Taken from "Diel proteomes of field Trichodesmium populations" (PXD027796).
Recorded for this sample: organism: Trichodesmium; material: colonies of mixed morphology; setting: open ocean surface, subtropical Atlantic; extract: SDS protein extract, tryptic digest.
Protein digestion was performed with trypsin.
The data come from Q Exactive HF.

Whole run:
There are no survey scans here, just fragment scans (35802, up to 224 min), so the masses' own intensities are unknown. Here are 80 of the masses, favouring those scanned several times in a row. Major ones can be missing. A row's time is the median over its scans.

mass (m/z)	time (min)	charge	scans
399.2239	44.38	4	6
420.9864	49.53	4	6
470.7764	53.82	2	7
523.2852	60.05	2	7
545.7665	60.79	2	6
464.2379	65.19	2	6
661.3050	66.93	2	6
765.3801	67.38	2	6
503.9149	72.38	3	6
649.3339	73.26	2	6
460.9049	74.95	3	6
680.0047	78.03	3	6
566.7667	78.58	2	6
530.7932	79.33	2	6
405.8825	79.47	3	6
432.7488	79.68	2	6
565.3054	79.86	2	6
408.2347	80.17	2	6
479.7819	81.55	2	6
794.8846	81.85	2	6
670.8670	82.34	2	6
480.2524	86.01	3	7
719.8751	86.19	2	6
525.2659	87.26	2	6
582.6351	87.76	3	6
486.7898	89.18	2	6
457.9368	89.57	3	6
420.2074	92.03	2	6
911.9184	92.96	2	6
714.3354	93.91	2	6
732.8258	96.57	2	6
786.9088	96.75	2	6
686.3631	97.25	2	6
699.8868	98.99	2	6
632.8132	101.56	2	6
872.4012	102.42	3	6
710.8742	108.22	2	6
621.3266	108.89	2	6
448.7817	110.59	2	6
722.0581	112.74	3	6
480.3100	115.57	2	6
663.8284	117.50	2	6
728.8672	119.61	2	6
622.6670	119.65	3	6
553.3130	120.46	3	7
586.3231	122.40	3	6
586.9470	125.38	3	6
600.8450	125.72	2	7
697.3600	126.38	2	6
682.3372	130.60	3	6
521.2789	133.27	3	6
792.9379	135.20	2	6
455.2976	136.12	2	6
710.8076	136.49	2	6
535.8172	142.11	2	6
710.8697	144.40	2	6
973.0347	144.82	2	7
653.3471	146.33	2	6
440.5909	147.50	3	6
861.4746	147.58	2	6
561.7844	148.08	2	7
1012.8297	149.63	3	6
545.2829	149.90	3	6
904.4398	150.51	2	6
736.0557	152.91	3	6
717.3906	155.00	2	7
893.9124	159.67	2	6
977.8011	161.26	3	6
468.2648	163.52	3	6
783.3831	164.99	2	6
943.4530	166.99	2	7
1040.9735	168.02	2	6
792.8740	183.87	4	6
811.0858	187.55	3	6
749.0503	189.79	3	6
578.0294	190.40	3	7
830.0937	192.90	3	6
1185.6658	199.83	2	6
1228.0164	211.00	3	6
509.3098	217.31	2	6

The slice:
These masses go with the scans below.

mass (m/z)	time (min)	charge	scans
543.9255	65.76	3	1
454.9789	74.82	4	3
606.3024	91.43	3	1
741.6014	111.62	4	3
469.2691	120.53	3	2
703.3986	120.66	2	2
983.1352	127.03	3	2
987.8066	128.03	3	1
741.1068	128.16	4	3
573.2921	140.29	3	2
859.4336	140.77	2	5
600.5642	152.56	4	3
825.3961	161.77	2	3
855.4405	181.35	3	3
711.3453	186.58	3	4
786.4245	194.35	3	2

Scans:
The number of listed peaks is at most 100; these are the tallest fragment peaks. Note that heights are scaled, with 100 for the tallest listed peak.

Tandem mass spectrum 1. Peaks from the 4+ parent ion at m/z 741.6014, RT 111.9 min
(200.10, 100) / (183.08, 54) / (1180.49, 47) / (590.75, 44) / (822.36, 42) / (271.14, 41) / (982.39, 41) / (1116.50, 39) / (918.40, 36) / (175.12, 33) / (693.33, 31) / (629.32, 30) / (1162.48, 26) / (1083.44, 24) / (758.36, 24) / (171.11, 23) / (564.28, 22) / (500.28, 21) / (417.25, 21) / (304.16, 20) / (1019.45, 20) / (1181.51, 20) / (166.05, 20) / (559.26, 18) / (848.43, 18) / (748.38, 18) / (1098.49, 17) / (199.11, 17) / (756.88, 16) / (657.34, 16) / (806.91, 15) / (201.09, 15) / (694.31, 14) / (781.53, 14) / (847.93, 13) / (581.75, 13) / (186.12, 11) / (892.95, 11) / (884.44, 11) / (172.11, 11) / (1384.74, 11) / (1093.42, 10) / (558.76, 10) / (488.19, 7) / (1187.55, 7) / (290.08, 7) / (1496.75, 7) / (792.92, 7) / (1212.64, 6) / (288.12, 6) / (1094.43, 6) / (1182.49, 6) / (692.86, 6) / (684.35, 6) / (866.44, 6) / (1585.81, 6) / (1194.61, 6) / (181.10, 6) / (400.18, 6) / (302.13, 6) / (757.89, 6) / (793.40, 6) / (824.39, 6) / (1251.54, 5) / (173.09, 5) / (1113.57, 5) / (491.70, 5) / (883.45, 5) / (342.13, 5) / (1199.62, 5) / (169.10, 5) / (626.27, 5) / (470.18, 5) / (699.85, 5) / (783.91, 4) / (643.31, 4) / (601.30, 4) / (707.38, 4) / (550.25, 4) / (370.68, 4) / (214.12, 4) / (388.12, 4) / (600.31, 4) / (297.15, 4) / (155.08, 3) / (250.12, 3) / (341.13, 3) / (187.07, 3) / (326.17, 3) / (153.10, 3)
Likeliest peptide: AQAETGEIKGHYLNVTAPTC[Carbamidomethyl]EEM[Oxidation]LER (99%)
Interpreted peaks:
mz,ion
155.08,int(TA-18)
169.10,int(AP)
171.11,int(PT-28)
172.11,a2
173.09,int(TA)
175.12,y1
181.10,int(PT-18)
183.08,b2-17
186.12,int(KG)
187.07,int(GE)
199.11,int(PT)
200.10,b2
201.09,int(AE)
214.12,int(NV)
271.14,b3
288.12,int(ETG)
290.08,int(C[Carbamidomethyl]E)
302.13,int(AET)
304.16,y2
400.18,b4
417.25,y3
491.70,y7^2
500.28,y4-64
558.76,y9-64^2
564.28,y4
581.75,y9-18^2
590.75,y9^2
626.27,y10^2
629.32,y5-64
643.31,b12^2
693.33,y5
699.85,b13^2
756.88,b14^2
822.36,y6
847.93,b16-18^2
848.43,b16-17^2
883.45,b17-18^2
918.40,y7-64
982.39,y7
1019.45,y8-64
1083.44,y8
1116.50,y9-64
1162.48,y9-18
1180.49,y9
1251.54,y10

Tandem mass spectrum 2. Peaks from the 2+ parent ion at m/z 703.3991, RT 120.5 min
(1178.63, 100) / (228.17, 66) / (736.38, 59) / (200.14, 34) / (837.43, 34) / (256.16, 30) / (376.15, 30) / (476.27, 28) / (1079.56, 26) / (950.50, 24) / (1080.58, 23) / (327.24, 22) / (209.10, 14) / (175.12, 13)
Likeliest peptide: VKVELTPYDLTK (99%)
Interpreted peaks:
mz,ion
228.17,b2
327.24,b3
376.15,int(PYD)
476.27,y4
736.38,y6
837.43,y7
950.50,y8
1079.56,y9
1178.63,y10

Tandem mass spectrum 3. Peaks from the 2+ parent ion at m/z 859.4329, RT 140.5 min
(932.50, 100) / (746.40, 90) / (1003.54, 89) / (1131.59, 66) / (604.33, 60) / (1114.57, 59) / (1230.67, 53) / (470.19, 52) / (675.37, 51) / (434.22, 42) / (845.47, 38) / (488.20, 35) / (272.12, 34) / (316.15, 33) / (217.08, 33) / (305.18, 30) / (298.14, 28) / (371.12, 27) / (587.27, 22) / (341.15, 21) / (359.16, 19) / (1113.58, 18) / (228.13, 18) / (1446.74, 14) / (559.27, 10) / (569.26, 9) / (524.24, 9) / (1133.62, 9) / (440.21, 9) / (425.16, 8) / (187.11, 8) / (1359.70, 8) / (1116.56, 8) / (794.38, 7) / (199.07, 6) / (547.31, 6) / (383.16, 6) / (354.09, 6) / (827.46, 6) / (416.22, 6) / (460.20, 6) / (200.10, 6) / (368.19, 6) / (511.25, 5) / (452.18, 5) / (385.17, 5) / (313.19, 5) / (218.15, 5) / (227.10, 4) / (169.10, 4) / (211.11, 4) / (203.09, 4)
Likeliest peptide: GDVSEVQASVAAGIESAK (99%)
Interpreted peaks:
mz,ion
169.10,int(VS-18)
187.11,int(VS)
199.07,int(SE-18)
200.10,int(QA)
217.08,int(SE)
218.15,y2
228.13,int(VQ)
272.12,b3
298.14,int(VSE-18)
305.18,y3
313.19,int(AAGI)
316.15,int(VSE)
341.15,b4-18
359.16,b4
416.22,y4-18
434.22,y4
460.20,a5
470.19,b5-18
488.20,b5
547.31,y5
559.27,a6
569.26,b6-18
587.27,b6
604.33,y6
675.37,y7
746.40,y8
827.46,y9-18
845.47,y9
932.50,y10
1003.54,y11
1113.58,y12-18
1114.57,y12-17
1131.59,y12
1230.67,y13
1359.70,y14
1446.74,y15

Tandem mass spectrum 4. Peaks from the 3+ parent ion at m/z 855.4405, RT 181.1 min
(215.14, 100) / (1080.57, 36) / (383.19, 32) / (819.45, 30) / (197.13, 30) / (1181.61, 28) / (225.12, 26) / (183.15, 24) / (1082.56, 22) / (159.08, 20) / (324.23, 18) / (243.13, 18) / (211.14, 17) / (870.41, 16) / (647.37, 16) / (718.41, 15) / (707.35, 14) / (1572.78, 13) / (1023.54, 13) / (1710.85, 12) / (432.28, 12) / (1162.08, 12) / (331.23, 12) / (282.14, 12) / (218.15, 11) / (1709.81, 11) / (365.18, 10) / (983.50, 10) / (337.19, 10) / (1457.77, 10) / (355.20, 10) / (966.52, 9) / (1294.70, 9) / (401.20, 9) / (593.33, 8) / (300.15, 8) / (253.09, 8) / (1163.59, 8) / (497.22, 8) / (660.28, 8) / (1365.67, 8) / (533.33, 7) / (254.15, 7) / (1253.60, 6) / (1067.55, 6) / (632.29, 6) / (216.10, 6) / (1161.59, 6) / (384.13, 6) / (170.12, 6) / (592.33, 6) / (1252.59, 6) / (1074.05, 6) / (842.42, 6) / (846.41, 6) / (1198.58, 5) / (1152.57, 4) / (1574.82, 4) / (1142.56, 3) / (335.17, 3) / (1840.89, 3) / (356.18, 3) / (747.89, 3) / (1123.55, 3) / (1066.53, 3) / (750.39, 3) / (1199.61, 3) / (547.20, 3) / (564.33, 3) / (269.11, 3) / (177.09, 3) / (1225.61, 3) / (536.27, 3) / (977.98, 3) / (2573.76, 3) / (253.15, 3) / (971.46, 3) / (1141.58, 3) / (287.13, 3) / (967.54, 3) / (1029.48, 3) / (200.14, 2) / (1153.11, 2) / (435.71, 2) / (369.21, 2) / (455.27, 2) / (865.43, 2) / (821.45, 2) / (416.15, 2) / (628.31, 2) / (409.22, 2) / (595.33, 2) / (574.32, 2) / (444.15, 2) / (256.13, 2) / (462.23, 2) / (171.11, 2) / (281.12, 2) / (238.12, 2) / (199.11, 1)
Likeliest peptide: EIGTPIIMHDYLTGGFTANTTLAK (99%)
Interpreted peaks:
mz,ion
159.08,int(GT)
171.11,int(IG)
183.15,int(PI-28)
199.11,int(TP)
200.14,y2-18
211.14,int(PI)
215.14,a2
216.10,int(NT)
218.15,y2
225.12,b2-18
238.12,int(GTP-18)
243.13,b2
253.09,int(HD)
256.13,int(GTP)
269.11,int(MH)
282.14,b3-18
287.13,int(TAN)
300.15,b3
324.23,int(PII)
331.23,y3
369.21,int(IGTP)
383.19,b4-18
384.13,int(MHD)
401.20,b4
416.15,int(HDY)
432.28,y4
455.27,int(PIIM)
497.22,int(IMHD)
533.33,y5
547.20,int(MHDY)
592.33,int(PIIMH)
593.33,b6-18
647.37,y6
707.35,int(PIIMHD)
718.41,y7
819.45,y8
966.52,y9
1023.54,y10
1074.05,y20-17^2
1080.57,y11
1082.56,y20^2
1161.59,y22^2
1181.61,y12
1252.59,b11-18
1253.60,b11-18 M+1
1294.70,y13
1457.77,y14
1572.78,y15
1840.89,y17

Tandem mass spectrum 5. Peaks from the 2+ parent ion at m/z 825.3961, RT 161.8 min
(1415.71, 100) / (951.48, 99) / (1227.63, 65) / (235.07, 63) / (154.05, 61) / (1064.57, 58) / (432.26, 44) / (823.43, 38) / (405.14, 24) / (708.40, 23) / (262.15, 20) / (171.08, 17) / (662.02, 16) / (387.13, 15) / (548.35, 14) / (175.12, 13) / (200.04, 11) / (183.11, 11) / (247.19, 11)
Likeliest peptide: SM[Oxidation]STYIQDYLGLSR (99%)
Interpreted peaks:
mz,ion
171.08,b2-64
175.12,y1
235.07,b2
262.15,y2
405.14,b4-18
432.26,y4
708.40,y6
823.43,y7
951.48,y8
1064.57,y9
1227.63,y10
1415.71,y12

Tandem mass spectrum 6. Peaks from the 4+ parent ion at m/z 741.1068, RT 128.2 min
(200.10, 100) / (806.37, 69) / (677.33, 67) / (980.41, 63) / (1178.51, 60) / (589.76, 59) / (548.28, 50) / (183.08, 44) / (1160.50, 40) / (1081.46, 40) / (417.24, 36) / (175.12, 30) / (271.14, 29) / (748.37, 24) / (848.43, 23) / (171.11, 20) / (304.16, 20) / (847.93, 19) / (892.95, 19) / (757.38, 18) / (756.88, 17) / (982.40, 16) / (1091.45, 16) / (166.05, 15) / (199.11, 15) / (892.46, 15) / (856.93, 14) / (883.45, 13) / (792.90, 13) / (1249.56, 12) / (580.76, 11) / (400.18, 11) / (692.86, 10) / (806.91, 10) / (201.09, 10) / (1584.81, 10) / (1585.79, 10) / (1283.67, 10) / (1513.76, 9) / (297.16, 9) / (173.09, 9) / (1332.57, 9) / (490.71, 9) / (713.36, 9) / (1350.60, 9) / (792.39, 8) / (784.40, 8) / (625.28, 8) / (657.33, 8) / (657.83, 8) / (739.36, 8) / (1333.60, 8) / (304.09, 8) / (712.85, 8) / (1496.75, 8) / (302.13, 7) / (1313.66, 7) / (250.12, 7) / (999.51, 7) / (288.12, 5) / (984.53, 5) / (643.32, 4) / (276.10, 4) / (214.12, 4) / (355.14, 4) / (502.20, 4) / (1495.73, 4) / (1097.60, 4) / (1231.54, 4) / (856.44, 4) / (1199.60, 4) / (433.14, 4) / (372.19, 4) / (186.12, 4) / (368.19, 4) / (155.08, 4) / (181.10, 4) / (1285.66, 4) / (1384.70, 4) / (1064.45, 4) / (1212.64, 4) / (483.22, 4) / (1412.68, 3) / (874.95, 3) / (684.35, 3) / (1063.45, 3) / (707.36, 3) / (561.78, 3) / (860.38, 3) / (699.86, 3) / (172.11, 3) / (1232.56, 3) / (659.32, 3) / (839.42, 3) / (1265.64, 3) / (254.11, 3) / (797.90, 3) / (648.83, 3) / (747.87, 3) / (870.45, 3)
Relative to scan 1, this peptide measures about 1.98 Da lighter. Shared peaks include that scan's b3, b4, b12^2, b13^2, b14^2, y1, y2 and y3. Shifted by that mass, divided by the ion's charge: that scan's y7 to 980.41, y7^2 to 490.71, y8 to 1081.46, y9 to 1178.51, y9^2 to 589.76.
Likeliest peptide: AQAETGEIKGHYLNVTAPTC[Propionamide]EEMLER (90%)
Interpreted peaks:
mz,ion
155.08,int(TA-18)
171.11,int(PT-28)
172.11,a2
173.09,int(TA)
175.12,y1
181.10,int(PT-18)
183.08,b2-17
186.12,int(KG)
199.11,int(PT)
200.10,b2
201.09,int(AE)
214.12,int(NV)
254.11,b3-17
271.14,b3
276.10,int(TC[Propionamide])
288.12,int(ETG)
302.13,int(AET)
304.09,int(C[Propionamide]E)
304.16,y2
372.19,a4
400.18,b4
417.24,y3
433.14,int(C[Propionamide]EE)
483.22,b5-18
490.71,y7^2
502.20,int(PTC[Propionamide]E)
548.28,y4
561.78,b11^2
580.76,y9-18^2
589.76,y9^2
625.28,y10^2
643.32,b12^2
659.32,y5-18
677.33,y5
699.86,b13^2
747.87,b14-18^2
748.37,b14-17^2
756.88,b14^2
757.38,b14^2 M+1
797.90,b15-17^2
806.37,y6
847.93,b16-18^2
848.43,b16-17^2
856.93,b16^2
883.45,b17-18^2
892.46,b17^2
980.41,y7
1063.45,y8-18
1064.45,y8-18 M+1
1081.46,y8
1160.50,y9-18
1178.51,y9
1231.54,y10-18
1249.56,y10
1350.60,y11

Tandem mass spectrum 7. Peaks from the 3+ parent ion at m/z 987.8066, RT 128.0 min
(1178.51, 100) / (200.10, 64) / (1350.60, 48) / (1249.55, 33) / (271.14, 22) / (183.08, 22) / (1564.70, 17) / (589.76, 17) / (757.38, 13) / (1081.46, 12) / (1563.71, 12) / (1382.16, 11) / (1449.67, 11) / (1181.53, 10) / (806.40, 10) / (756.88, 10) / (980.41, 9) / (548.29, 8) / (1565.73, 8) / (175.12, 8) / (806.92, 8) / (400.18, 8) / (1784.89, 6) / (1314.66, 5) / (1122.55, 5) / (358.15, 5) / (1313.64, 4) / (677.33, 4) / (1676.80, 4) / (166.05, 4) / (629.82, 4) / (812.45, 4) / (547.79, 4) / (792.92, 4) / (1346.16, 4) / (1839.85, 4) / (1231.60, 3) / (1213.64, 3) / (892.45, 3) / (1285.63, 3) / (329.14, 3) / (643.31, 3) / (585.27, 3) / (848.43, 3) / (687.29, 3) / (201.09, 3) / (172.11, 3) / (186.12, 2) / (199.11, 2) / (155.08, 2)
The same neutral mass as scan 6, at another charge and at about the same time. A modification may sit on another residue here, which would move the fragments between the two sites. Shared peaks include that scan's y4, y5, y7, y8, y9, y9^2, y10 and y11.
Likeliest peptide: AQAETGEIKGHYLNVTAPTC[Carbamidomethyl]E[Methyl]EMLER (85%); or AQAETGEIKGHYLNVTAPTC[Carbamidomethyl]EE[Methyl]MLER (5%)
Positional isomers that this scan does not fully resolve.
Interpreted peaks (best match):
mz,ion
172.11,a2
175.12,y1
183.08,b2-17
186.12,int(KG)
199.11,int(PT)
200.10,b2
201.09,int(AE)
271.14,b3
329.14,int(QAE)
358.15,int(GHY)
400.18,b4
548.29,y4
589.76,y9^2
643.31,b12^2
677.33,y5
687.29,b7
756.88,b14^2
757.38,b14^2 M+1
806.40,b15^2
848.43,b16-17^2
892.45,b17^2
980.41,y7
1081.46,y8
1122.55,b11
1178.51,y9
1249.55,y10
1350.60,y11
1449.67,y12
1563.71,y13
1676.80,y14
1839.85,y15

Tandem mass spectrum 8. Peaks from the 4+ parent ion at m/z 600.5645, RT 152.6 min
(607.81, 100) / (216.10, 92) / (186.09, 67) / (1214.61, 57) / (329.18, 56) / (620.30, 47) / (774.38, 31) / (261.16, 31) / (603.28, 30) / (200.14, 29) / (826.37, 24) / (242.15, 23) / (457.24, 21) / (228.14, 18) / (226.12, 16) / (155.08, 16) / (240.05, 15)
Likeliest peptide: TNLQYPGLANIPSHLEFDKNK (90%)
Interpreted peaks:
mz,ion
155.08,int(PG)
186.09,int(AN)
200.14,int(NL-28)
216.10,b2
228.14,int(NL)
242.15,int(LQ)
261.16,y2
329.18,b3
457.24,b4
603.28,b5-17
607.81,y10^2
620.30,b5
774.38,b7
1214.61,y10

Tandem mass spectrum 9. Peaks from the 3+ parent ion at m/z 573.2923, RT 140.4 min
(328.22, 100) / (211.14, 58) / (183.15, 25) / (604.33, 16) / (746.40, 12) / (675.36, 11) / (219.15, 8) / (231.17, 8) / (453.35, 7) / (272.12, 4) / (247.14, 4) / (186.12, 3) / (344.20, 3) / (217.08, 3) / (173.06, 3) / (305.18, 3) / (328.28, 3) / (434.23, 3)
Same neutral mass as scan 3, in a different charge state and at about the same time. Shared peaks include scan 3's b3, y3, y4, y6, y7 and y8.
Likeliest peptide: GDVSEVQASVAAGIESAK (90%)
Interpreted peaks:
mz,ion
173.06,b2
272.12,b3
305.18,y3
434.23,y4
604.33,y6
675.36,y7
746.40,y8

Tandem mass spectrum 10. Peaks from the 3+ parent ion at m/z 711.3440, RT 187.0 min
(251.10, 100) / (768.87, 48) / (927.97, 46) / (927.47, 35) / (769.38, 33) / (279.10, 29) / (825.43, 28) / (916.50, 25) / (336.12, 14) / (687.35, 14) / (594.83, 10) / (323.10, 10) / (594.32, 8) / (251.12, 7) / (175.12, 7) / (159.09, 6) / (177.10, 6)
Likeliest peptide: no peptide assigned

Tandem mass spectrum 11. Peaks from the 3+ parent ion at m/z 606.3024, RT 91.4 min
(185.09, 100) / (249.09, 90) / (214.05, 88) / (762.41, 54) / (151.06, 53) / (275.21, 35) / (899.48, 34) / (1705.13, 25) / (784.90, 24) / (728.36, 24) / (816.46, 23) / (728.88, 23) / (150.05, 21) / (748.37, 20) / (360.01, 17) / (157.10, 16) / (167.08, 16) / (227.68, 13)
Likeliest peptide: TM[Oxidation]IGQEELHNMEIKK (90%)
Interpreted peaks:
mz,ion
185.09,b2-64
249.09,b2
275.21,y2
728.36,y12^2
762.41,y6
784.90,y13^2
899.48,y7

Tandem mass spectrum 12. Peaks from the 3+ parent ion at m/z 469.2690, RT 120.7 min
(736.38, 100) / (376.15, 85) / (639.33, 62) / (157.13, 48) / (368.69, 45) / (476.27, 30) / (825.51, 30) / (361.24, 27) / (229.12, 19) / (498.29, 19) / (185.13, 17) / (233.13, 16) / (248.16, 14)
Likeliest peptide: VKVELTPYDLTK (90%)
Interpreted peaks:
mz,ion
229.12,int(VE)
248.16,y2
361.24,y3
368.69,y6^2
376.15,int(PYD)
476.27,y4
639.33,y5
736.38,y6

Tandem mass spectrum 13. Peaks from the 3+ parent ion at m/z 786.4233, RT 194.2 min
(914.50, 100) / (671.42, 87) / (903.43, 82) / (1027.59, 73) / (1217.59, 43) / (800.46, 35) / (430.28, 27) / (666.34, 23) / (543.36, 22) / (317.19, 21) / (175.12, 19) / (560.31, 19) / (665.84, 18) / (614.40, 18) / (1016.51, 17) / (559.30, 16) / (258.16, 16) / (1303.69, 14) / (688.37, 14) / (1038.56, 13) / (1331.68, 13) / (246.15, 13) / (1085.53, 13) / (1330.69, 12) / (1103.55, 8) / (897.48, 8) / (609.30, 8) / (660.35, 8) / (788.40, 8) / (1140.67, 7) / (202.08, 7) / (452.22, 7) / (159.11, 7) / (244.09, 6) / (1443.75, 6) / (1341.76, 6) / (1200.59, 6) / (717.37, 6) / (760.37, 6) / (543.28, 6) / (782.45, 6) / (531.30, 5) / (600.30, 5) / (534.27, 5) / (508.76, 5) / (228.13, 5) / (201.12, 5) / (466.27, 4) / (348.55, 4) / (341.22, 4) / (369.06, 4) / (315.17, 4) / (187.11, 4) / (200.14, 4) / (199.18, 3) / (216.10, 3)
Likeliest peptide: RTPGFTGADLSNLLNEGAILAAR (99%)
Interpreted peaks:
mz,ion
175.12,y1
200.14,int(NL-28)
201.12,int(LS)
202.08,int(SN)
216.10,int(NE-28)
228.13,int(NL)
244.09,int(NE)
246.15,y2
258.16,b2
315.17,int(LSN)
317.19,y3
341.22,int(NLL)
430.28,y4
452.22,b9^2
508.76,b10^2
531.30,a5
543.36,y5
559.30,b5
600.30,b12-18^2
609.30,b12^2
614.40,y6
660.35,b6
665.84,b13^2
666.34,b13^2 M+1
671.42,y7
717.37,b7
782.45,y8-18
788.40,b8
800.46,y8
897.48,y9-17
903.43,b9
914.50,y9
1016.51,b10
1027.59,y10
1085.53,b11-18
1103.55,b11
1140.67,y11
1217.59,b12
1330.69,b13
1341.76,y13
1443.75,b14

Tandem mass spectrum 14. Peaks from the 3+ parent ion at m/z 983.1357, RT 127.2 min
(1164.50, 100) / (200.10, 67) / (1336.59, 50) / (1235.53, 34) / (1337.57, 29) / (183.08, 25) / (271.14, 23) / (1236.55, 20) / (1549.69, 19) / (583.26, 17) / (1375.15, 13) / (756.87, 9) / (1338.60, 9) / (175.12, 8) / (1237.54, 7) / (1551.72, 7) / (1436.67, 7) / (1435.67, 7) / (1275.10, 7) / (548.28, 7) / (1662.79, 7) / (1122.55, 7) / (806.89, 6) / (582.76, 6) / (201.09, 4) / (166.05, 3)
Relative to scan 7, this peptide measures about 14.01 Da lighter. Recurring here: scan 7's b2, b3, b11, b14^2, y1 and y4. Shifted by that mass, divided by the ion's charge: scan 7's y9 to 1164.50, y9^2 to 582.76, y10 to 1235.53, y11 to 1336.59, y12 to 1435.67.
Likeliest peptide: AQAETGEIKGHYLNVTAPTC[Carbamidomethyl]EEMLER (90%)
Interpreted peaks:
mz,ion
175.12,y1
183.08,b2-17
200.10,b2
201.09,int(AE)
271.14,b3
548.28,y4
582.76,y9^2
756.87,b14^2
1122.55,b11
1164.50,y9
1235.53,y10
1336.59,y11
1435.67,y12
1436.67,y12 M+1
1549.69,y13
1662.79,y14

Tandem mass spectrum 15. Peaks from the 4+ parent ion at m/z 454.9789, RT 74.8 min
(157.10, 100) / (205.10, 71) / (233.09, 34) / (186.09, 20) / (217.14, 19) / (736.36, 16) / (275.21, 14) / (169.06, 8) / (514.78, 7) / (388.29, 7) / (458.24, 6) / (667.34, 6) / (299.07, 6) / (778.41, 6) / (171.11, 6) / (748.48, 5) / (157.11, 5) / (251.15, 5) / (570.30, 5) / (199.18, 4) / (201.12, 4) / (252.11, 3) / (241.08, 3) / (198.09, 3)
Likeliest peptide: TMIGQEELHNM[Oxidation]EIKK (99%)
Interpreted peaks:
mz,ion
171.11,int(IG)
186.09,int(GQ)
205.10,a2
233.09,b2
251.15,int(LH)
252.11,int(HN)
275.21,y2
388.29,y3
458.24,y7^2
514.78,y8^2
570.30,y9-18^2
736.36,y12^2
778.41,y6

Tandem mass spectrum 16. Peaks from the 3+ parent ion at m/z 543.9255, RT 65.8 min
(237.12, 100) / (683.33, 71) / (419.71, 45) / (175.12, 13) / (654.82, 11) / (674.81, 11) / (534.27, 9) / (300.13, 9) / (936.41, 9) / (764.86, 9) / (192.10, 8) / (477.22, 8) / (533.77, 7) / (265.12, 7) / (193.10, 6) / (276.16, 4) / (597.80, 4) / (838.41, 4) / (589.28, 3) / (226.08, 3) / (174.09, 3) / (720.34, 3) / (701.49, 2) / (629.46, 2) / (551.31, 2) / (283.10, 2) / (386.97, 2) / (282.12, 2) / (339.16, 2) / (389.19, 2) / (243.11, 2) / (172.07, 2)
Likeliest peptide: TYGNQLDTGEGYRR (99%)
Interpreted peaks:
mz,ion
172.07,int(GN)
175.12,y1
237.12,a2
243.11,int(NQ)
265.12,b2
276.16,y4^2
300.13,int(GNQ)
419.71,y7^2
477.22,y8^2
533.77,y9^2
534.27,y4-17
551.31,y4
589.28,y10-17^2
597.80,y10^2
654.82,y11^2
674.81,y12-17^2
683.33,y12^2
720.34,y6-17
764.86,y13^2
838.41,y7
936.41,y8-17

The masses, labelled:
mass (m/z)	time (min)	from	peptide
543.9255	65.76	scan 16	TYGNQLDTGEGYRR
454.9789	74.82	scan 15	TMIGQEELHNM[Oxidation]EIKK
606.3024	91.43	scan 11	TM[Oxidation]IGQEELHNMEIKK
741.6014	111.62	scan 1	AQAETGEIKGHYLNVTAPTC[Carbamidomethyl]EEM[Oxidation]LER
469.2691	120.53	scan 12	VKVELTPYDLTK
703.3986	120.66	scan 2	VKVELTPYDLTK
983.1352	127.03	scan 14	AQAETGEIKGHYLNVTAPTC[Carbamidomethyl]EEMLER
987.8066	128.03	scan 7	AQAETGEIKGHYLNVTAPTC[Carbamidomethyl]E[Methyl]EMLER (site uncertain)
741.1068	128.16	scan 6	AQAETGEIKGHYLNVTAPTC[Propionamide]EEMLER
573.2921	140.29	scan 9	GDVSEVQASVAAGIESAK
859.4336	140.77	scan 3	GDVSEVQASVAAGIESAK
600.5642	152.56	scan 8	TNLQYPGLANIPSHLEFDKNK
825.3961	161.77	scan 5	SM[Oxidation]STYIQDYLGLSR
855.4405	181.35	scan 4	EIGTPIIMHDYLTGGFTANTTLAK
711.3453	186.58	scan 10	no label
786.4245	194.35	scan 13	RTPGFTGADLSNLLNEGAILAAR